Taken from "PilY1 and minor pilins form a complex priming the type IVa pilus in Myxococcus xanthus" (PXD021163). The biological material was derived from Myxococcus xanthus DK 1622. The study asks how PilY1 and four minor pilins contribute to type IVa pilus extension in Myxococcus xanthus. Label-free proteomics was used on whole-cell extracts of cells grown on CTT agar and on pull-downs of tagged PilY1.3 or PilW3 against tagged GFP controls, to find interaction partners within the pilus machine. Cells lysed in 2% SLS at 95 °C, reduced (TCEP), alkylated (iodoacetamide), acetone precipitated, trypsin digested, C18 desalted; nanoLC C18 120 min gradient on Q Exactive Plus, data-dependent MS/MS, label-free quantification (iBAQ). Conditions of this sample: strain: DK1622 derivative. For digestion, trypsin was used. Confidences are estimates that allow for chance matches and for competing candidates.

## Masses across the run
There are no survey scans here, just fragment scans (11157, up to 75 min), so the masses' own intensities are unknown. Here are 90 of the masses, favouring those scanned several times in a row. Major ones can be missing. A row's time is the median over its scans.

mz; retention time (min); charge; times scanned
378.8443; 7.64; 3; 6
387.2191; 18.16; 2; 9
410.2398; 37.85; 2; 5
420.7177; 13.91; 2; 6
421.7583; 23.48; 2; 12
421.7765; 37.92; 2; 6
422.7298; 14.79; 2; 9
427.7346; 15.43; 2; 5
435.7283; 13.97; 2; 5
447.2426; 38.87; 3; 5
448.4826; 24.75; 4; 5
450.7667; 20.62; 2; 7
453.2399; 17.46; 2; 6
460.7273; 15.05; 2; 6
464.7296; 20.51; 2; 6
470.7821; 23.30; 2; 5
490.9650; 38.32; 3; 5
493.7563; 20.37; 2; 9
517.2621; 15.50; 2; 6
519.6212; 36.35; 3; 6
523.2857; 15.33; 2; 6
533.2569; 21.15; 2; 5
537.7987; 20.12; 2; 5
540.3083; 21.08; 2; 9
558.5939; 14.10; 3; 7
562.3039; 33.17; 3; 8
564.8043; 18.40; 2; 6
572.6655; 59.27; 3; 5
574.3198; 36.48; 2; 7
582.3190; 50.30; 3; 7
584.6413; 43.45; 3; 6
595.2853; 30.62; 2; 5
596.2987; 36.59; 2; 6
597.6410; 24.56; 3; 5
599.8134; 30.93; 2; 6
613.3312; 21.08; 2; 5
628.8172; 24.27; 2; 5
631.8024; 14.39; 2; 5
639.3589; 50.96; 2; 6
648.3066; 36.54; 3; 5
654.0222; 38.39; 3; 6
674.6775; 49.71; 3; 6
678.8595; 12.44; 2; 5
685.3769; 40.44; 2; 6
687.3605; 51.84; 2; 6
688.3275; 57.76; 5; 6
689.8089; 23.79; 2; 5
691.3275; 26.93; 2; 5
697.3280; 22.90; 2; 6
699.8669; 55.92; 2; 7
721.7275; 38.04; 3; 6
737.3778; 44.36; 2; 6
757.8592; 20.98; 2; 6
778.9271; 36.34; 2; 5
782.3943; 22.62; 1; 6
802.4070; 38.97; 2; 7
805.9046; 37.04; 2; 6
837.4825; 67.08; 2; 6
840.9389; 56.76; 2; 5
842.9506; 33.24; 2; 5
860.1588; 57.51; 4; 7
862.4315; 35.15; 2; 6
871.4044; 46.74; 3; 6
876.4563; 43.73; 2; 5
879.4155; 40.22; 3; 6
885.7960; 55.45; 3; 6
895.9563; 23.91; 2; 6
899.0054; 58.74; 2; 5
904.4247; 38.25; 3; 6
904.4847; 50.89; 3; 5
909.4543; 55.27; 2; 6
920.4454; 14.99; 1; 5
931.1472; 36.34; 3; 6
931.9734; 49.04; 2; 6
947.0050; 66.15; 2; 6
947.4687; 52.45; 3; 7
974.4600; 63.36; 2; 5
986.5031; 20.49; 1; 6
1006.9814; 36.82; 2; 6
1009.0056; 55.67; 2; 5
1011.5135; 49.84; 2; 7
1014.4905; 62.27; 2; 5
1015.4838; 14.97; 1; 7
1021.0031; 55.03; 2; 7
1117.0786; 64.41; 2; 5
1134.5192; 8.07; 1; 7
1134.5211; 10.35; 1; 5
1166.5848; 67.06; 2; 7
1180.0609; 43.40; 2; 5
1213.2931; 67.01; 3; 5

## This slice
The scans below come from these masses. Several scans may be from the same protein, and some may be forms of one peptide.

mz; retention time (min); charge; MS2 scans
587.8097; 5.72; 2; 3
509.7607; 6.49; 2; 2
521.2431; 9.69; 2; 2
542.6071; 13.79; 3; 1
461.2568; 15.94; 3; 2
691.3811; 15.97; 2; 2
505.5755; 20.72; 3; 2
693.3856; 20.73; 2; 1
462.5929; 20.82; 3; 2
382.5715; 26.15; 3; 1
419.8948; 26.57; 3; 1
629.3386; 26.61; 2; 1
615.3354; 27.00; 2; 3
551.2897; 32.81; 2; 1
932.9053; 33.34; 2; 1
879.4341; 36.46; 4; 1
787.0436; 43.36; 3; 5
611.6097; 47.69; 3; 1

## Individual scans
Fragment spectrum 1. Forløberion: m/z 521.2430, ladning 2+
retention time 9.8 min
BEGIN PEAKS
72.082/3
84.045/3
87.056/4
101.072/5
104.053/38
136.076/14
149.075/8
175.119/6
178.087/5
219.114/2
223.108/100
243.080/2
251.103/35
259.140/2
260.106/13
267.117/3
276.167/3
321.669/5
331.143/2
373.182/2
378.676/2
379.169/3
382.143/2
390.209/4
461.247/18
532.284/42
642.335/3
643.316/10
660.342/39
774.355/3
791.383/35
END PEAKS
Ion assignments: 175.119 is y1; 276.167 is y2; 390.209 is y3; 461.247 is y4; 532.284 is y5; 660.342 is y6; 791.383 is y7; 251.103 is b2; 382.143 is b3; 259.140 is y2-NH3; 373.182 is y3-NH3; 642.335 is y6-H2O; 643.316 is y6-NH3; 321.669 is y6-H2O++; 774.355 is y7-NH3; 223.108 is a2; 260.106 is internal MQ; 331.143 is internal MQA; 84.045 is Imm-Q-NH3; 87.056 is Imm-N; 101.072 is Imm-Q; 104.053 is Imm-M; 136.076 is Imm-Y
Peptide: SYMQAANTR, probability 99%
From: SGNH/GDSL hydrolase family protein (MXAN_0133, Q1DG08)

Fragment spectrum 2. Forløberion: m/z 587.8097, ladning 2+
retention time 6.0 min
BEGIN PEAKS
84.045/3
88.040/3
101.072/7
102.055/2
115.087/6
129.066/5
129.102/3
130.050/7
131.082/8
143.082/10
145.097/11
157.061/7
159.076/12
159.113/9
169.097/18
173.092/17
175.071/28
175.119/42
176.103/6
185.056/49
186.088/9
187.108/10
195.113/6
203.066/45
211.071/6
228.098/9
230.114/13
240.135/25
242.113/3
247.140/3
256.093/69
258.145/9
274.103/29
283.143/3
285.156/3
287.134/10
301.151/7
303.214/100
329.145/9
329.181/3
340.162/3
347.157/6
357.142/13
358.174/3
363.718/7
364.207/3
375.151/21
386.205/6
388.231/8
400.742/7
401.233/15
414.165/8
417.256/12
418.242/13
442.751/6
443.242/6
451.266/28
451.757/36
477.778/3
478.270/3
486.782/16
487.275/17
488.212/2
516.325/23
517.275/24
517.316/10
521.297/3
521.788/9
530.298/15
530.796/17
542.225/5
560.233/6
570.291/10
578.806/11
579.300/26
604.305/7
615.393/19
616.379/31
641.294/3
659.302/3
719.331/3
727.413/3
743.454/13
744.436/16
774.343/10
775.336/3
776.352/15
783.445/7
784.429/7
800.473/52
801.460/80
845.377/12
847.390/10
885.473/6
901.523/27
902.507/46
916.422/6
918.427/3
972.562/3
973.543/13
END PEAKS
Ion assignments: 175.119 is y1; 303.214 is y2; 417.256 is y3; 516.325 is y4; 615.393 is y5; 743.454 is y6; 800.473 is y7; 400.742 is y7++; 901.523 is y8; 451.266 is y8++; 972.562 is y9; 486.782 is y9++; 530.298 is y10++; 203.066 is b2; 274.103 is b3; 375.151 is b4; 560.233 is b6; 659.302 is b7; 363.718 is y6-NH3++; 783.445 is y7-NH3; 442.751 is y8-NH3++; 477.778 is y9-H2O++; 478.270 is y9-NH3++; 521.297 is y10-H2O++; 521.788 is y10-NH3++; 185.056 is b2-H2O; 256.093 is b3-H2O; 357.142 is b4-H2O; 414.165 is b5-H2O; 542.225 is b6-H2O; 641.294 is b7-H2O; 88.040 is a1; 175.071 is a2; 347.157 is a4; 578.806 is precursor-H2O++; 579.300 is precursor-NH3++; 131.082 is internal SA-CO; 145.097 is internal AT-CO; 159.076 is internal SA; 173.092 is internal AT; 186.088 is internal GQ; 230.114 is internal ATG; 285.156 is internal GQV; 287.134 is internal TGQ; 358.174 is internal ATGQ; 386.205 is internal TGQV; 84.045 is Imm-Q-NH3; 101.072 is Imm-Q; 530.796 is y10++ 13C
Peptide: DSATGQVVNKR, probability 99%
From: SGNH/GDSL hydrolase family protein (MXAN_0133, Q1DG08)

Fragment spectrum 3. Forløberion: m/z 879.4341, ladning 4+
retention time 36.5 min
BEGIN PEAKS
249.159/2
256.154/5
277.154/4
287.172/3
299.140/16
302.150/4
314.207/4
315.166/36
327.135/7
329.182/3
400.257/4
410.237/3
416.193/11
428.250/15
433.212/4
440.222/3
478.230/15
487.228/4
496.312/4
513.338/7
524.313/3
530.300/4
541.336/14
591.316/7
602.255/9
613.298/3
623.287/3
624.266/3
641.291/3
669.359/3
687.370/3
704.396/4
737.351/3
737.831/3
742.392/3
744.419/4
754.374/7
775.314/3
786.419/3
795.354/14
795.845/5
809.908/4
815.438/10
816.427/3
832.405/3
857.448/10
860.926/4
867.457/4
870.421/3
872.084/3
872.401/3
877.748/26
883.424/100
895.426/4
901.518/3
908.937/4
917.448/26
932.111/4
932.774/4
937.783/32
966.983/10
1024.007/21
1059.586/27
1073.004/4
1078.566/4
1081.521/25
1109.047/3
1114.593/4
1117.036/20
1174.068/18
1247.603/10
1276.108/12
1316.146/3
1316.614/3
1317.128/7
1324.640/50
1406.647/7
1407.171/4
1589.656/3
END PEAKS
Ion assignments: 901.518 is y8; 1059.586 is y10; 530.300 is y10++; 809.908 is y14++; 917.448 is y16++; 966.983 is y17++; 1024.007 is y18++; 1081.521 is y19++; 1117.036 is y20++; 1174.068 is y21++; 1247.603 is y22++; 1276.108 is y23++; 1324.640 is y24++; 883.424 is y24+++; 937.783 is y25+++; 314.207 is b3; 428.250 is b4; 541.336 is b5; 704.396 is b6; 867.457 is b7; 737.351 is y13-NH3++; 908.937 is y16-NH3++; 1073.004 is y19-NH3++; 410.237 is b4-H2O; 524.313 is b5-NH3; 687.370 is b6-NH3; 400.257 is a4; 513.338 is a5; 249.159 is internal IY-CO; 277.154 is internal IY; 299.140 is internal YY-CO; 302.150 is internal PGF; 315.166 is internal ISN; 327.135 is internal YY; 416.193 is internal PGFN; 478.230 is internal SNIY; 487.228 is internal PGFNA; 602.255 is internal PGFNAD
Peptide: IISNIYYPGFNADNVNTQC(+57.02)RDSATGQVVNKR, probability 99%
From: SGNH/GDSL hydrolase family protein (MXAN_0133, Q1DG08)

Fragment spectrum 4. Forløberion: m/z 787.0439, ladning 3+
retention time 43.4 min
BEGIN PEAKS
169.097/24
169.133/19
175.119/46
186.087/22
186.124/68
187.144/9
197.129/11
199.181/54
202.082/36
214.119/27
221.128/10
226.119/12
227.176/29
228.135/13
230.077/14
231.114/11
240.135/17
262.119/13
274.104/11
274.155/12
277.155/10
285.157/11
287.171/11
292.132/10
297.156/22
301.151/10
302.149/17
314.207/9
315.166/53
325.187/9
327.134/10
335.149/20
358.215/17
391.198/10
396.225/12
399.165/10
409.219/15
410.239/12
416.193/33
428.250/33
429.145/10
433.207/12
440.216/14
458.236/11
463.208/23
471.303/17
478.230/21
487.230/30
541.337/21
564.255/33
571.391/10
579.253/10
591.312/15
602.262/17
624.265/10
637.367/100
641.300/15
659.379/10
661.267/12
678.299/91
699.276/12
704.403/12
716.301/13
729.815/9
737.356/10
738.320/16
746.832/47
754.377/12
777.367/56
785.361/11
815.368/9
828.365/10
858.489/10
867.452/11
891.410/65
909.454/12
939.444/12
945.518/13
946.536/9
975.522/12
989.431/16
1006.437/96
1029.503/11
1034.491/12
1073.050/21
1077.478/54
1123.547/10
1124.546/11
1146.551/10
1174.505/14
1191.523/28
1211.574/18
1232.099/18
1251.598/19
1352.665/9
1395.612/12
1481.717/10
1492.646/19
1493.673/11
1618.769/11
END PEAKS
Relative to scan 3, this peptide measures about 1155.60 Da lighter. Shared peaks include scan 3's b3, b4, b5, b6 and b7. Shifted by that mass, divided by the ion's charge: that scan's y24++ to 746.832 (y13++ here).
Ion assignments: 175.119 is y1; 335.149 is y2; 463.208 is y3; 564.255 is y4; 678.299 is y5; 777.367 is y6; 891.410 is y7; 1006.437 is y8; 1077.478 is y9; 1191.523 is y10; 1395.612 is y12; 1492.646 is y13; 746.832 is y13++; 828.365 is y14++; 227.176 is b2; 314.207 is b3; 428.250 is b4; 541.337 is b5; 704.403 is b6; 867.452 is b7; 661.267 is y5-NH3; 738.320 is y13-NH3++; 410.239 is b4-H2O; 199.181 is a2; 186.087 is internal NA; 186.124 is internal NV-CO; 202.082 is internal SN; 214.119 is internal NV; 228.135 is internal NI; 230.077 is internal DN; 262.119 is internal FN; 277.155 is internal IY; 297.156 is internal ISN-H2O; 302.149 is internal PGF; 315.166 is internal ISN; 327.134 is internal YY; 391.198 is internal NIY; 416.193 is internal PGFN; 440.216 is internal IYY; 478.230 is internal SNIY; 487.230 is internal PGFNA
Peptide: IISNIYYPGFNADNVNTQC(+57.02)R, probability 99%
From: SGNH/GDSL hydrolase family protein (MXAN_0133, Q1DG08)

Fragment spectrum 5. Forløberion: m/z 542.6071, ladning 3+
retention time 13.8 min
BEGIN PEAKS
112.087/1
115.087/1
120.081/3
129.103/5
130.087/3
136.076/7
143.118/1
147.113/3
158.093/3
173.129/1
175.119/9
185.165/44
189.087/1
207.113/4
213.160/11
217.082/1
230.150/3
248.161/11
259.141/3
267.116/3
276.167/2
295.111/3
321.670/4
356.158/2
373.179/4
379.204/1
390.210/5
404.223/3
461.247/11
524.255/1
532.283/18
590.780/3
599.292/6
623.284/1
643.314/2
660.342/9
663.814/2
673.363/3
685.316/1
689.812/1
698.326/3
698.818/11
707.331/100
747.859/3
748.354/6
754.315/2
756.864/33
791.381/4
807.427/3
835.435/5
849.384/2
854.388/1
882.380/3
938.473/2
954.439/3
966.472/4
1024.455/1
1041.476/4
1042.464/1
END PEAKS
Relative to scan 1, the neutral mass is about 584.33 Da heavier. Recurring here: that scan's y1, y2, y3, y4, y5, y6 and y7. Moved by the same mass: that scan's b2 to 835.435 (b7 here), b3 to 966.472 (b8 here).
Ion assignments: 175.119 is y1; 276.167 is y2; 390.210 is y3; 461.247 is y4; 532.283 is y5; 660.342 is y6; 791.381 is y7; 954.439 is y8; 1041.476 is y9; 599.292 is y10++; 663.814 is y11++; 707.331 is y12++; 756.864 is y13++; 213.160 is b2; 835.435 is b7; 966.472 is b8; 158.093 is y1-NH3; 259.141 is y2-NH3; 373.179 is y3-NH3; 643.314 is y6-NH3; 321.670 is y6-H2O++; 1024.455 is y9-NH3; 590.780 is y10-NH3++; 698.326 is y12-H2O++; 698.818 is y12-NH3++; 747.859 is y13-H2O++; 748.354 is y13-NH3++; 185.165 is a2; 938.473 is a8; 189.087 is internal SE-CO; 217.082 is internal SE; 267.116 is internal YM-CO; 295.111 is internal YM; 112.087 is Imm-R-NH3; 136.076 is Imm-Y
Peptide: IVSERSYMQAANTR, probability 99%
From: SGNH/GDSL hydrolase family protein (MXAN_0133, Q1DG08)

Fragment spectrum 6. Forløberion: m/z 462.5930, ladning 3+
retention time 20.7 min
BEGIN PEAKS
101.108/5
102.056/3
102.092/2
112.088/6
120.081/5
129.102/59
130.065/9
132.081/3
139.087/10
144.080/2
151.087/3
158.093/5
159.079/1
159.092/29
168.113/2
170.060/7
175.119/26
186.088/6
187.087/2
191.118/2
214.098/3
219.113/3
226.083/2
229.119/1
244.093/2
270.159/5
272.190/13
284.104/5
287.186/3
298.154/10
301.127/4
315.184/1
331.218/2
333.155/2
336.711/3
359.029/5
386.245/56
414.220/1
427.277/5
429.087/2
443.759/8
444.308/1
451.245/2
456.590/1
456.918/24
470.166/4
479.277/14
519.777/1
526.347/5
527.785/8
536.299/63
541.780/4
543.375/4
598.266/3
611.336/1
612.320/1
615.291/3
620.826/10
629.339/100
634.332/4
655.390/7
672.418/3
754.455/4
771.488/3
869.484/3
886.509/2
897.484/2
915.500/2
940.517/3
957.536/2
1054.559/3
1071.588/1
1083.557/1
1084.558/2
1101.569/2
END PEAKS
Ion assignments: 175.119 is y1; 331.218 is y2; 444.308 is y3; 543.375 is y4; 272.190 is y4++; 672.418 is y5; 336.711 is y5++; 771.488 is y6; 386.245 is y6++; 886.509 is y7; 443.759 is y7++; 957.536 is y8; 479.277 is y8++; 1071.588 is y9; 536.299 is y9++; 629.339 is y10++; 315.184 is b2; 158.093 is b2++; 615.291 is b5; 427.277 is y3-NH3; 526.347 is y4-NH3; 655.390 is y5-NH3; 754.455 is y6-NH3; 869.484 is y7-NH3; 940.517 is y8-NH3; 1054.559 is y9-NH3; 527.785 is y9-NH3++; 620.826 is y10-NH3++; 298.154 is b2-NH3; 598.266 is b5-NH3; 101.108 is a1; 287.186 is a2; 456.590 is precursor-H2O+++; 456.918 is precursor-NH3+++; 186.088 is internal NA; 229.119 is internal VE; 301.127 is internal WN; 102.056 is Imm-E; 112.088 is Imm-R-NH3; 159.092 is Imm-W
Peptide: KWNADVEVIRR, probability 99%
From: SGNH/GDSL hydrolase family protein (MXAN_0133, Q1DG08)

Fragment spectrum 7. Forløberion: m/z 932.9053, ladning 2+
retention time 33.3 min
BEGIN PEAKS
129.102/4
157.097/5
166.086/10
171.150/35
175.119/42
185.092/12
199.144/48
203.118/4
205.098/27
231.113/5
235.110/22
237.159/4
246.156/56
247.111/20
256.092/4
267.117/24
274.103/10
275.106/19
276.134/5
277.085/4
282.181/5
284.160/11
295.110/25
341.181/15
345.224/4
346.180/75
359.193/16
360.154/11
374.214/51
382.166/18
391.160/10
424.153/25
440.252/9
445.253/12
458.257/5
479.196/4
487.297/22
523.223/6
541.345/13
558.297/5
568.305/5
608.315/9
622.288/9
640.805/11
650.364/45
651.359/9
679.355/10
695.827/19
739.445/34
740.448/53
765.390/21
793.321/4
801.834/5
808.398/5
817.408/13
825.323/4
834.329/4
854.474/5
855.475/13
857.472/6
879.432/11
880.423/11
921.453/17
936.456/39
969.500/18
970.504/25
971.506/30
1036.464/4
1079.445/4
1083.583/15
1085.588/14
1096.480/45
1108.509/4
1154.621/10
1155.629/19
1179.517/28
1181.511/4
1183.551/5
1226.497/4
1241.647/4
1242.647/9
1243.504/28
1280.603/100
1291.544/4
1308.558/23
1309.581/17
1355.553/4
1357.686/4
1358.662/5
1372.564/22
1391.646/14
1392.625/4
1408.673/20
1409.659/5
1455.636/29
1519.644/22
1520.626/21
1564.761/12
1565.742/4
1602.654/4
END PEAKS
Ion assignments: 175.119 is y1; 246.156 is y2; 374.214 is y3; 487.297 is y4; 650.364 is y5; 765.390 is y6; 879.432 is y7; 936.456 is y8; 1096.480 is y9; 1372.564 is y11; 1519.644 is y12; 199.144 is b2; 346.180 is b3; 622.288 is b5; 1079.445 is y9-NH3; 1179.517 is y10-CH4SO; 1226.497 is y10-NH3; 1308.558 is y11-CH4SO; 1355.553 is y11-NH3; 1455.636 is y12-CH4SO; 825.323 is y13-NH3++; 282.181 is b3-CH4SO; 558.297 is b5-CH4SO; 171.150 is a2; 424.153 is internal M(+15.99)FE; 523.223 is internal VM(+15.99)FE
Peptide: VVM(+15.99)FEM(+15.99)C(+57.02)GNDYLQAR, probability 99%
From: SGNH/GDSL hydrolase family protein (MXAN_0133, Q1DG08)

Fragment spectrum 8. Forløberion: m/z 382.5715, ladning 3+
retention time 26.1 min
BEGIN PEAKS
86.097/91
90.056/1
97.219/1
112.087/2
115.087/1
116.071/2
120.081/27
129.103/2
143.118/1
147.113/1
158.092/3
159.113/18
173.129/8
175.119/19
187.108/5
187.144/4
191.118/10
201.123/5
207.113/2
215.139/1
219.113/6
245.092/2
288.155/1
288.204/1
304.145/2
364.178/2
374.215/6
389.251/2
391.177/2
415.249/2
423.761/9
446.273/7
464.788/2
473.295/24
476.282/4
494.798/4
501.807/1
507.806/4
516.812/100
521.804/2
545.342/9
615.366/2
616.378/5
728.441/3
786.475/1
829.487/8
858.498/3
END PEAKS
Ion assignments: 175.119 is y1; 288.204 is y2; 389.251 is y3; 476.282 is y4; 423.761 is y7++; 473.295 is y8++; 516.812 is y9++; 201.123 is b2; 858.498 is b8; 158.092 is y1-NH3; 728.441 is y6-NH3; 829.487 is y7-NH3; 415.249 is y7-NH3++; 507.806 is y9-H2O++; 173.129 is a2; 159.113 is internal SV-CO; 187.108 is internal SV; 187.144 is internal TL-CO; 215.139 is internal TL; 288.155 is internal SVT; 86.097 is Imm-L/I; 112.087 is Imm-R-NH3
Peptide: ISVTLRSTLR, probability 99%
From: SGNH/GDSL hydrolase family protein (MXAN_0133, Q1DG08)

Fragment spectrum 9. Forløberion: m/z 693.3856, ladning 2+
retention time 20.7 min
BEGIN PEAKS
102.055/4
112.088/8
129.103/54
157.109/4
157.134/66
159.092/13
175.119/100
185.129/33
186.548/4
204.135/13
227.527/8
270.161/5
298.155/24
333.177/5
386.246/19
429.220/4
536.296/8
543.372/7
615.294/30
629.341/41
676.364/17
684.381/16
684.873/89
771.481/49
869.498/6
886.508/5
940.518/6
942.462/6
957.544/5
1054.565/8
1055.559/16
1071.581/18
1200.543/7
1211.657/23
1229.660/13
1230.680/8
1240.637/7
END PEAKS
The same neutral mass as scan 6, in a different charge state and at about the same time. The peaks in common include scan 6's y4, y6, y6++, y7, y8, y9, y9++ and y10++.
Ion assignments: 175.119 is y1; 543.372 is y4; 771.481 is y6; 386.246 is y6++; 886.508 is y7; 957.544 is y8; 1071.581 is y9; 536.296 is y9++; 629.341 is y10++; 429.220 is b3; 615.294 is b5; 942.462 is b8; 1055.559 is b9; 1211.657 is b10; 157.109 is y1-H2O; 869.498 is y7-NH3; 940.518 is y8-NH3; 1054.565 is y9-NH3; 1240.637 is y10-NH3; 298.155 is b2-NH3; 684.381 is precursor-H2O++; 684.873 is precursor-NH3++; 102.055 is Imm-E; 112.088 is Imm-R-NH3; 159.092 is Imm-W
Peptide: KWNADVEVIRR, probability 99%
From: SGNH/GDSL hydrolase family protein (MXAN_0133, Q1DG08)

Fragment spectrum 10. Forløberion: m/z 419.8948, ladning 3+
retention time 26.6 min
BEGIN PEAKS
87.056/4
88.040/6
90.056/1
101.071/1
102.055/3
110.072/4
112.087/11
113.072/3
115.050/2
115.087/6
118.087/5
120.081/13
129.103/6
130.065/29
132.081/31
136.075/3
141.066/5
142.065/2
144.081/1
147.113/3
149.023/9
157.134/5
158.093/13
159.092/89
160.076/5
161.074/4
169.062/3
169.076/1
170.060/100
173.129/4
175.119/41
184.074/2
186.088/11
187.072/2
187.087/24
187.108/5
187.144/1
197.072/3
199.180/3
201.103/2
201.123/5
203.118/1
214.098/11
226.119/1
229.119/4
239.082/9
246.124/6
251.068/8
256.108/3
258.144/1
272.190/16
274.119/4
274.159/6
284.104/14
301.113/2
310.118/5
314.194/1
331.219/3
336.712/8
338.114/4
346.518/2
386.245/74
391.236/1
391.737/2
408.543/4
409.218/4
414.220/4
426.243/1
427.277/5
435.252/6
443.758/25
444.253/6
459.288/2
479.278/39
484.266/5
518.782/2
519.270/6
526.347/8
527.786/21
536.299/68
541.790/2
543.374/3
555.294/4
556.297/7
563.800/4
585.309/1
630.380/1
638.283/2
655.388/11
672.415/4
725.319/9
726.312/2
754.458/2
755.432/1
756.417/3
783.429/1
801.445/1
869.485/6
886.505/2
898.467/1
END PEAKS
Compared with scan 9, the neutral mass is about 128.09 Da lighter. Recurring here: that scan's y1, y4, y6++, y7 and y9++.
Ion assignments: 175.119 is y1; 331.219 is y2; 543.374 is y4; 272.190 is y4++; 672.415 is y5; 336.712 is y5++; 386.245 is y6++; 886.505 is y7; 443.758 is y7++; 479.278 is y8++; 536.299 is y9++; 158.093 is y1-NH3; 314.194 is y2-NH3; 427.277 is y3-NH3; 526.347 is y4-NH3; 655.388 is y5-NH3; 754.458 is y6-NH3; 869.485 is y7-NH3; 527.786 is y9-NH3++; 284.104 is b2-NH3; 414.220 is precursor-NH3+++; 186.088 is internal NA; 187.072 is internal AD; 201.123 is internal VE-CO; 229.119 is internal VE; 301.113 is internal NAD; 87.056 is Imm-N; 88.040 is Imm-D; 102.055 is Imm-E; 112.087 is Imm-R-NH3; 159.092 is Imm-W
Peptide: WNADVEVIRR, probability 99%
From: SGNH/GDSL hydrolase family protein (MXAN_0133, Q1DG08)

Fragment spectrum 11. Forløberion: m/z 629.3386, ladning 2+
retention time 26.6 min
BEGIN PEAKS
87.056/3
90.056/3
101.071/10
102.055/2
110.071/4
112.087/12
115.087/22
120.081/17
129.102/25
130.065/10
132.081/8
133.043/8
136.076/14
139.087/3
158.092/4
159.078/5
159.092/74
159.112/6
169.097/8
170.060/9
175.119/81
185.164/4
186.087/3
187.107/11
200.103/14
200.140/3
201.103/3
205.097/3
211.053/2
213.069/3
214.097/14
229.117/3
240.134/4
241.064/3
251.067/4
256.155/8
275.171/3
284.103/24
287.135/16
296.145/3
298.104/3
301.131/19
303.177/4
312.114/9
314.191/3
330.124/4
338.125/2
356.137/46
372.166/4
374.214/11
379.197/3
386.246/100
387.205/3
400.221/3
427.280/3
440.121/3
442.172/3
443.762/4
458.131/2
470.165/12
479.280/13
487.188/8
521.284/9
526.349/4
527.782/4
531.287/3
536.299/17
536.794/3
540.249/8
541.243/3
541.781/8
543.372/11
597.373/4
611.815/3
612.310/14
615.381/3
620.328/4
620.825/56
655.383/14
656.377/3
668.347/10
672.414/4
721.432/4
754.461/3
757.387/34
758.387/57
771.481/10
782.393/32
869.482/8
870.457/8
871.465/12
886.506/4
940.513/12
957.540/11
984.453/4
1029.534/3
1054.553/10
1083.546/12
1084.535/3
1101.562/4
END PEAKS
Same neutral mass as scan 10, in a different charge state and at about the same time. Recurring here: that scan's y1, y4, y5, y6++, y7, y7++, y8++ and y9++.
Ion assignments: 175.119 is y1; 543.372 is y4; 672.414 is y5; 771.481 is y6; 386.246 is y6++; 886.506 is y7; 443.762 is y7++; 957.540 is y8; 479.280 is y8++; 536.299 is y9++; 301.131 is b2; 372.166 is b3; 487.188 is b4; 1083.546 is b9; 158.092 is y1-NH3; 314.191 is y2-NH3; 427.280 is y3-NH3; 526.349 is y4-NH3; 655.383 is y5-NH3; 754.461 is y6-NH3; 869.482 is y7-NH3; 940.513 is y8-NH3; 1054.553 is y9-NH3; 527.782 is y9-NH3++; 284.103 is b2-NH3; 470.165 is b4-NH3; 620.328 is precursor-H2O++; 620.825 is precursor-NH3++; 186.087 is internal NA; 229.117 is internal VE; 87.056 is Imm-N; 102.055 is Imm-E; 112.087 is Imm-R-NH3; 159.092 is Imm-W
Peptide: WNADVEVIRR, probability 99%
From: SGNH/GDSL hydrolase family protein (MXAN_0133, Q1DG08)

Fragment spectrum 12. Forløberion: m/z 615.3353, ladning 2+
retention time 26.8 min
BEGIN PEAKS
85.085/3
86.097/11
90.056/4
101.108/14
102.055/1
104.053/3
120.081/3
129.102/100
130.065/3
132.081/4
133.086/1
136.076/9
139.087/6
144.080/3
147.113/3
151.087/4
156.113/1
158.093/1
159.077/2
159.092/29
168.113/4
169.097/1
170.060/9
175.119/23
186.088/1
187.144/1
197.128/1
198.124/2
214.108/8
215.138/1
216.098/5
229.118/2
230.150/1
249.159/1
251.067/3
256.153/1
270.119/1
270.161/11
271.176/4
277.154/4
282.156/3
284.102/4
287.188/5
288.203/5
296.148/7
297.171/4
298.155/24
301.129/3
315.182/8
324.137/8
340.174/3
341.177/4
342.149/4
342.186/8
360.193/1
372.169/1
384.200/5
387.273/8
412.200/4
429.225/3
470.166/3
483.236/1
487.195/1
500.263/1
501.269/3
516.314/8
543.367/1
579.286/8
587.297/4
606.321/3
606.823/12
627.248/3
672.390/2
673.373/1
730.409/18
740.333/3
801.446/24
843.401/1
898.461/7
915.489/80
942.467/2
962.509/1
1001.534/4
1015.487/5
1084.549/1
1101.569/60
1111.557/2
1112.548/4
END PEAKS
Against scan 9, this peptide measures about 156.10 Da lighter. Shared peaks include scan 9's b3, b8 and y1. Moved by the same mass: that scan's y4 to 387.273 (y3 here), y7 to 730.409 (y6 here), y8 to 801.446 (y7 here), y9 to 915.489 (y8 here).
Ion assignments: 175.119 is y1; 288.203 is y2; 387.273 is y3; 516.314 is y4; 730.409 is y6; 801.446 is y7; 915.489 is y8; 1101.569 is y9; 315.182 is b2; 429.225 is b3; 500.263 is b4; 843.401 is b7; 942.467 is b8; 158.093 is y1-NH3; 271.176 is y2-NH3; 898.461 is y8-NH3; 1084.549 is y9-NH3; 297.171 is b2-H2O; 298.155 is b2-NH3; 412.200 is b3-NH3; 483.236 is b4-NH3; 101.108 is a1; 287.188 is a2; 606.823 is precursor-NH3++; 186.088 is internal NA; 229.118 is internal VE; 301.129 is internal WN; 372.169 is internal WNA; 487.195 is internal WNAD; 86.097 is Imm-L/I; 102.055 is Imm-E; 159.092 is Imm-W
Peptide: KWNADVEVIR, probability 99%
From: SGNH/GDSL hydrolase family protein (MXAN_0133, Q1DG08)

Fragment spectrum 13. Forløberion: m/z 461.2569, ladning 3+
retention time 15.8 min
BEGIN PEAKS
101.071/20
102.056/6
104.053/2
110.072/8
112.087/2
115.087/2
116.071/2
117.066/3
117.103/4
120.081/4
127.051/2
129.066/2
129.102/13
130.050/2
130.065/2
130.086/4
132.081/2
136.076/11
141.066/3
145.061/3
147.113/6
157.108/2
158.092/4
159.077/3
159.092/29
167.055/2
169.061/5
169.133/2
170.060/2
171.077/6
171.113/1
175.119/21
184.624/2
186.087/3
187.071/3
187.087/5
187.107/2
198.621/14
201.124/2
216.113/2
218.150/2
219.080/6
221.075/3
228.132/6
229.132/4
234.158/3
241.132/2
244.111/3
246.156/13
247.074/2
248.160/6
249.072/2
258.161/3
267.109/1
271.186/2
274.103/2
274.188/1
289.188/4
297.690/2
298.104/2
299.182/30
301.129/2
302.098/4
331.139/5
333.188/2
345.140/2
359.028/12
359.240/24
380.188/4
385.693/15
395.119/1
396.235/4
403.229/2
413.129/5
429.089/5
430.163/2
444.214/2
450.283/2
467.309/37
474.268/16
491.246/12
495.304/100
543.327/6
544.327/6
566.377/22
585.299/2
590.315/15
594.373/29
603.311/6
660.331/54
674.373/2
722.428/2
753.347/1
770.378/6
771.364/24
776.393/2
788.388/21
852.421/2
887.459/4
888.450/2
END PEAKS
Ion assignments: 175.119 is y1; 246.156 is y2; 359.240 is y3; 474.268 is y4; 603.311 is y5; 660.331 is y6; 788.388 is y7; 887.459 is y8; 299.182 is b3; 396.235 is b4; 198.621 is b4++; 495.304 is b5; 594.373 is b6; 297.690 is b6++; 722.428 is b7; 157.108 is y1-H2O; 158.092 is y1-NH3; 229.132 is y2-NH3; 585.299 is y5-H2O; 770.378 is y7-H2O; 771.364 is y7-NH3; 385.693 is y7-H2O++; 271.186 is a3; 467.309 is a5; 566.377 is a6; 159.077 is internal GE-CO; 169.061 is internal GE-H2O; 186.087 is internal QG; 187.071 is internal GE; 228.132 is internal VQ; 302.098 is internal GED; 101.071 is Imm-Q; 102.056 is Imm-E; 112.087 is Imm-R-NH3
Peptide: RAAPVVQGEDLAR, probability 99%
From: SGNH/GDSL hydrolase family protein (MXAN_0133, Q1DG08)
Probable second peptide in the scan: SGWVSDAAK, 2+, precursor 460.73. Ions: 145.061 is b2; 147.113 is y1; 218.150 is y2; 289.188 is y3; 331.139 is b3; 491.246 is y5; 590.315 is y6; 776.393 is y7

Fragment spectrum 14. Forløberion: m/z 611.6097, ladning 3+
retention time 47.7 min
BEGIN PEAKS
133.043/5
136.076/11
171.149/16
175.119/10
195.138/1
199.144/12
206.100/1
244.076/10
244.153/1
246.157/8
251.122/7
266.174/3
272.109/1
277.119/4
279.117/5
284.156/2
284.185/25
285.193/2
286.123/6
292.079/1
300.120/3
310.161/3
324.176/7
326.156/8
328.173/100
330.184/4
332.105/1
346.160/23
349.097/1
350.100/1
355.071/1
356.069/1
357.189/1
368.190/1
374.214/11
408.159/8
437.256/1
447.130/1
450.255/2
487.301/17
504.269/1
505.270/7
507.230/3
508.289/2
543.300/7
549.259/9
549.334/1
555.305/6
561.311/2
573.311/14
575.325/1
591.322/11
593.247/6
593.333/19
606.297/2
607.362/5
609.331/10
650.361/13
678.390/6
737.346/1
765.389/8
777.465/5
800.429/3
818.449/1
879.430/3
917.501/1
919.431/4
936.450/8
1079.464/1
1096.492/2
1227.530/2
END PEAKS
Relative to scan 7, this peptide measures about 31.99 Da lighter. Shared peaks include scan 7's y2, y3, y4, y5, y6, y7, y8 and y9.
Ion assignments: 175.119 is y1; 246.157 is y2; 374.214 is y3; 487.301 is y4; 244.153 is y4++; 650.361 is y5; 765.389 is y6; 879.430 is y7; 936.450 is y8; 1096.492 is y9; 1227.530 is y10; 199.144 is b2; 330.184 is b3; 606.297 is b5; 737.346 is b6; 357.189 is y3-NH3; 919.431 is y8-NH3; 1079.464 is y9-NH3; 171.149 is a2; 332.105 is internal C(+57.02)GN; 408.159 is internal MFE; 447.130 is internal C(+57.02)GND; 507.230 is internal VMFE; 133.043 is Imm-C(cam); 136.076 is Imm-Y
Peptide: VVMFEMC(+57.02)GNDYLQAR, probability 99%
From: SGNH/GDSL hydrolase family protein (MXAN_0133, Q1DG08)

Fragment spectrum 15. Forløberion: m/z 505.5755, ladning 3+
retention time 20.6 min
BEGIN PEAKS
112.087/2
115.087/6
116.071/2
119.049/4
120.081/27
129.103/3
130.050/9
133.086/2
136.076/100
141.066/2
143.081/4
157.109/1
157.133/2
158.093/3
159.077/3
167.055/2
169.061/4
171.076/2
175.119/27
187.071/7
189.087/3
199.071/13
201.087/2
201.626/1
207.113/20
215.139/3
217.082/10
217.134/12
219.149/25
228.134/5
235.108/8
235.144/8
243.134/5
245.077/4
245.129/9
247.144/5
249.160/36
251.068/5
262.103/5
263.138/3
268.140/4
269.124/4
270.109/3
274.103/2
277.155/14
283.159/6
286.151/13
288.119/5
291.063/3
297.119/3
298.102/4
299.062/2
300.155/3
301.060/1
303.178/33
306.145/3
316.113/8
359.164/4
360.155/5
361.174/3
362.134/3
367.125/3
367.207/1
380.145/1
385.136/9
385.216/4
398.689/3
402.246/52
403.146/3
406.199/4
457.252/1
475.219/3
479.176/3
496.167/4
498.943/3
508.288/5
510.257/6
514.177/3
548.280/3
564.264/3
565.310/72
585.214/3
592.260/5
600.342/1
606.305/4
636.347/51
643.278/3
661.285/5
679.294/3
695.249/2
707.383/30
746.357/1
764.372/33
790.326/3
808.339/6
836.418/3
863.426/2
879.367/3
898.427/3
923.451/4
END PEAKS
Ion assignments: 175.119 is y1; 303.178 is y2; 402.246 is y3; 201.626 is y3++; 565.310 is y4; 283.159 is y4++; 636.347 is y5; 707.383 is y6; 836.418 is y7; 923.451 is y8; 277.155 is b2; 406.199 is b3; 592.260 is b5; 679.294 is b6; 808.339 is b7; 879.367 is b8; 157.109 is y1-H2O; 158.093 is y1-NH3; 286.151 is y2-NH3; 385.216 is y3-NH3; 548.280 is y4-NH3; 661.285 is b6-H2O; 790.326 is b7-H2O; 249.160 is a2; 564.264 is a5; 115.087 is internal AA-CO; 143.081 is internal AA; 159.077 is internal EG-CO; 169.061 is internal EG-H2O; 187.071 is internal EG; 189.087 is internal ES-CO; 199.071 is internal ES-H2O; 201.087 is internal EA; 207.113 is internal AY-CO; 215.139 is internal IE-CO; 217.082 is internal ES; 228.134 is internal VQ; 235.108 is internal AY; 235.144 is internal YV-CO; 243.134 is internal IE; 263.138 is internal YV; 270.109 is internal SEA-H2O; 274.103 is internal GES; 288.119 is internal SEA; 298.102 is internal EGE-H2O; 300.155 is internal IEG; 306.145 is internal AAY; 316.113 is internal EGE; 403.146 is internal EGES; 112.087 is Imm-R-NH3; 136.076 is Imm-Y
Peptide: YIEGESEAAYVQR, probability 99%
From: SGNH/GDSL hydrolase family protein (MXAN_0133, Q1DG08)

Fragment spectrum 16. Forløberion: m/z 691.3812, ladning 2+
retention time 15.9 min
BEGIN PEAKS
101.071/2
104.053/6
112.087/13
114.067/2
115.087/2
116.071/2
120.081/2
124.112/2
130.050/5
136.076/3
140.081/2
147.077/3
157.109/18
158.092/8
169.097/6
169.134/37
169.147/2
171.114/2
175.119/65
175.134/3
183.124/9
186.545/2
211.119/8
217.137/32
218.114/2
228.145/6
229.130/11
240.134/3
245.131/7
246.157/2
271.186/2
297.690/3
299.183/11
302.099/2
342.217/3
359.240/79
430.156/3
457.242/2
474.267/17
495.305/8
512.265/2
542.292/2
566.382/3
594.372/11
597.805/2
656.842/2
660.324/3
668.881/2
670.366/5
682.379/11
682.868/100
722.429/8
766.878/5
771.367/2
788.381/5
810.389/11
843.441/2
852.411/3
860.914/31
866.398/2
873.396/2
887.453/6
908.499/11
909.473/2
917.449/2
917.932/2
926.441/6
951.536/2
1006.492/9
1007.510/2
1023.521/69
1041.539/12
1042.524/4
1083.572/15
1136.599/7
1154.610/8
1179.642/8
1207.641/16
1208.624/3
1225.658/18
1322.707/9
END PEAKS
Same neutral mass as scan 13, in a different charge state and at about the same time. Shared peaks include that scan's b7, y1, y2, y3, y4, y6, y7 and y8.
Ion assignments: 175.119 is y1; 246.157 is y2; 359.240 is y3; 474.267 is y4; 660.324 is y6; 788.381 is y7; 887.453 is y8; 1083.572 is y10; 542.292 is y10++; 1154.610 is y11; 1225.658 is y12; 228.145 is b2; 299.183 is b3; 495.305 is b5; 594.372 is b6; 297.690 is b6++; 722.429 is b7; 908.499 is b9; 1023.521 is b10; 512.265 is b10++; 1136.599 is b11; 1207.641 is b12; 157.109 is y1-H2O; 158.092 is y1-NH3; 229.130 is y2-NH3; 342.217 is y3-NH3; 457.242 is y4-NH3; 771.367 is y7-NH3; 1208.624 is y12-NH3; 211.119 is b2-NH3; 1006.492 is b10-NH3; 271.186 is a3; 1179.642 is a12; 682.379 is precursor-H2O++; 682.868 is precursor-NH3++; 169.097 is internal AP; 240.134 is internal AAP; 302.099 is internal GED; 430.156 is internal QGED; 101.071 is Imm-Q; 112.087 is Imm-R-NH3
Peptide: RAAPVVQGEDLAR, probability 99%
From: SGNH/GDSL hydrolase family protein (MXAN_0133, Q1DG08)

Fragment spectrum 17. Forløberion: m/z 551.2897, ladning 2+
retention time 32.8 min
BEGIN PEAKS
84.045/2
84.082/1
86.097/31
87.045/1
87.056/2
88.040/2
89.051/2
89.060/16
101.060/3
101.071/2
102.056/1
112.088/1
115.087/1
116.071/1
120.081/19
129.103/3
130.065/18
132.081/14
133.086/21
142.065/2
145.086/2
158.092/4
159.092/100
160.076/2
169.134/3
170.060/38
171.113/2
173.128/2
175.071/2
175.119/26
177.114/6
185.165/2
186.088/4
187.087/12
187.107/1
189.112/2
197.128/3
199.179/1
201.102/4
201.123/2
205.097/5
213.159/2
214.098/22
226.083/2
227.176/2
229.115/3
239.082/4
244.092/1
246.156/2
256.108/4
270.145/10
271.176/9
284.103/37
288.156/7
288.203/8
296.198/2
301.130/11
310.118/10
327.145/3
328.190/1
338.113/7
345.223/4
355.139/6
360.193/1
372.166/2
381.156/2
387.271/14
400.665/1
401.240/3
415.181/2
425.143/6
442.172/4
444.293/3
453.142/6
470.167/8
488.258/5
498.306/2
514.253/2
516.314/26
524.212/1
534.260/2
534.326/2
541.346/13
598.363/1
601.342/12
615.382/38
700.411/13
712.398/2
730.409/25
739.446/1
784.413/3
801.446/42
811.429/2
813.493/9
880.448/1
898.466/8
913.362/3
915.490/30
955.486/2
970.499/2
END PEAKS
Against scan 12, the neutral mass is about 128.09 Da lighter. The peaks in common include that scan's y1, y2, y3, y4, y6, y7 and y8. Shifted by that mass: that scan's b3 to 301.130 (b2 here), b4 to 372.166 (b3 here).
Ion assignments: 175.119 is y1; 288.203 is y2; 387.271 is y3; 516.314 is y4; 615.382 is y5; 730.409 is y6; 801.446 is y7; 915.490 is y8; 301.130 is b2; 372.166 is b3; 158.092 is y1-NH3; 271.176 is y2-NH3; 498.306 is y4-H2O; 712.398 is y6-H2O; 784.413 is y7-NH3; 898.466 is y8-NH3; 284.103 is b2-NH3; 355.139 is b3-NH3; 470.167 is b4-NH3; 185.165 is internal VI-CO; 186.088 is internal NA; 213.159 is internal VI; 415.181 is internal ADVE; 84.045 is Imm-E-H2O; 86.097 is Imm-L/I; 87.056 is Imm-N; 88.040 is Imm-D; 102.056 is Imm-E; 112.088 is Imm-R-NH3; 159.092 is Imm-W
Peptide: WNADVEVIR, probability 99%
From: SGNH/GDSL hydrolase family protein (MXAN_0133, Q1DG08)

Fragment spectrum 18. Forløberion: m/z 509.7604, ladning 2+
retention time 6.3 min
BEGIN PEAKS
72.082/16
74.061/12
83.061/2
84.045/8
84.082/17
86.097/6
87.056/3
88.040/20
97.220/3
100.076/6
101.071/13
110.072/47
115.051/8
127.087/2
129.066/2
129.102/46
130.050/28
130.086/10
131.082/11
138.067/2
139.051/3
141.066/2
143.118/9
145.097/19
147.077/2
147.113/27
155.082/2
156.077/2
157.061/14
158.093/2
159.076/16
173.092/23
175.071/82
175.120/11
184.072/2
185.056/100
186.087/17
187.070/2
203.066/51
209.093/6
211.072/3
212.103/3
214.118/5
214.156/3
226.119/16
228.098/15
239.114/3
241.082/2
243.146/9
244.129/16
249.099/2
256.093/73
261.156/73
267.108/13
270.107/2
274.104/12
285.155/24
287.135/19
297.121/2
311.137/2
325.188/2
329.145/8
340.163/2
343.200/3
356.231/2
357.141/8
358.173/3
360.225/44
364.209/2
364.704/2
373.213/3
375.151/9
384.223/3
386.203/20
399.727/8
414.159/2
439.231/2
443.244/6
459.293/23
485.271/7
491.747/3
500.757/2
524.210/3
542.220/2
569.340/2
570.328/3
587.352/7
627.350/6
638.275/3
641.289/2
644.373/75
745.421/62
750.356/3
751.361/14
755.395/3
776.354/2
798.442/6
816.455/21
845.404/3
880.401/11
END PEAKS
Against scan 2, the neutral mass is about 156.10 Da lighter. The peaks in common include scan 2's b2, b3 and b4. Shifted by that mass: scan 2's y2 to 147.113 (y1 here), y3 to 261.156 (y2 here), y4 to 360.225 (y3 here), y5 to 459.293 (y4 here), y6 to 587.352 (y5 here).
Ion assignments: 147.113 is y1; 261.156 is y2; 360.225 is y3; 459.293 is y4; 587.352 is y5; 644.373 is y6; 745.421 is y7; 373.213 is y7++; 816.455 is y8; 203.066 is b2; 274.104 is b3; 375.151 is b4; 129.102 is y1-H2O; 130.086 is y1-NH3; 243.146 is y2-H2O; 244.129 is y2-NH3; 343.200 is y3-NH3; 570.328 is y5-NH3; 627.350 is y6-NH3; 364.209 is y7-H2O++; 364.704 is y7-NH3++; 798.442 is y8-H2O; 399.727 is y8-H2O++; 443.244 is y9-H2O++; 185.056 is b2-H2O; 256.093 is b3-H2O; 357.141 is b4-H2O; 414.159 is b5-H2O; 542.220 is b6-H2O; 641.289 is b7-H2O; 88.040 is a1; 175.071 is a2; 500.757 is precursor-H2O++; 131.082 is internal SA-CO; 141.066 is internal SA-H2O; 145.097 is internal AT-CO; 155.082 is internal AT-H2O; 158.093 is internal GQ-CO; 159.076 is internal SA; 173.092 is internal AT; 186.087 is internal GQ; 214.118 is internal VN; 285.155 is internal GQV; 287.135 is internal TGQ; 358.173 is internal ATGQ; 384.223 is internal GQVV; 386.203 is internal TGQV; 72.082 is Imm-V; 74.061 is Imm-T; 84.045 is Imm-Q-NH3; 84.082 is Imm-K-NH3; 87.056 is Imm-N; 101.071 is Imm-Q
Peptide: DSATGQVVNK, probability 99%
From: SGNH/GDSL hydrolase family protein (MXAN_0133, Q1DG08)

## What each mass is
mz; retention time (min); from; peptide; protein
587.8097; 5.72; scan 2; DSATGQVVNKR; SGNH/GDSL hydrolase family protein (Q1DG08)
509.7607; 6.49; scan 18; DSATGQVVNK; SGNH/GDSL hydrolase family protein (Q1DG08)
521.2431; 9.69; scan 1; SYMQAANTR; SGNH/GDSL hydrolase family protein (Q1DG08)
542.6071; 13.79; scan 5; IVSERSYMQAANTR; SGNH/GDSL hydrolase family protein (Q1DG08)
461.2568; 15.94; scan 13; RAAPVVQGEDLAR; SGNH/GDSL hydrolase family protein (Q1DG08)
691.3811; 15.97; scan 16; RAAPVVQGEDLAR; SGNH/GDSL hydrolase family protein (Q1DG08)
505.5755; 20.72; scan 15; YIEGESEAAYVQR; SGNH/GDSL hydrolase family protein (Q1DG08)
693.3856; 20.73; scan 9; KWNADVEVIRR; SGNH/GDSL hydrolase family protein (Q1DG08)
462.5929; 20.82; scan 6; KWNADVEVIRR; SGNH/GDSL hydrolase family protein (Q1DG08)
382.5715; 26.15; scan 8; ISVTLRSTLR; SGNH/GDSL hydrolase family protein (Q1DG08)
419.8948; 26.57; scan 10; WNADVEVIRR; SGNH/GDSL hydrolase family protein (Q1DG08)
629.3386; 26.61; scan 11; WNADVEVIRR; SGNH/GDSL hydrolase family protein (Q1DG08)
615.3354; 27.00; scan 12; KWNADVEVIR; SGNH/GDSL hydrolase family protein (Q1DG08)
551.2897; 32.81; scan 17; WNADVEVIR; SGNH/GDSL hydrolase family protein (Q1DG08)
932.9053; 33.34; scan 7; VVM(+15.99)FEM(+15.99)C(+57.02)GNDYLQAR; SGNH/GDSL hydrolase family protein (Q1DG08)
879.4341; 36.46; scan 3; IISNIYYPGFNADNVNTQC(+57.02)RDSATGQVVNKR; SGNH/GDSL hydrolase family protein (Q1DG08)
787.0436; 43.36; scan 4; IISNIYYPGFNADNVNTQC(+57.02)R; SGNH/GDSL hydrolase family protein (Q1DG08)
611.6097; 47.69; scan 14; VVMFEMC(+57.02)GNDYLQAR; SGNH/GDSL hydrolase family protein (Q1DG08)

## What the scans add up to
- Scans 1, 2, 3, 4, 5, 6, 7, 8, 9, 10, 11, 12, 13, 14, 15, 16, 17 and 18: 14 peptides of SGNH/GDSL hydrolase family protein (MXAN_0133, Q1DG08). These scans cover residues 70-93, 108-136, 180-210 and 262-284 of its 350 residues.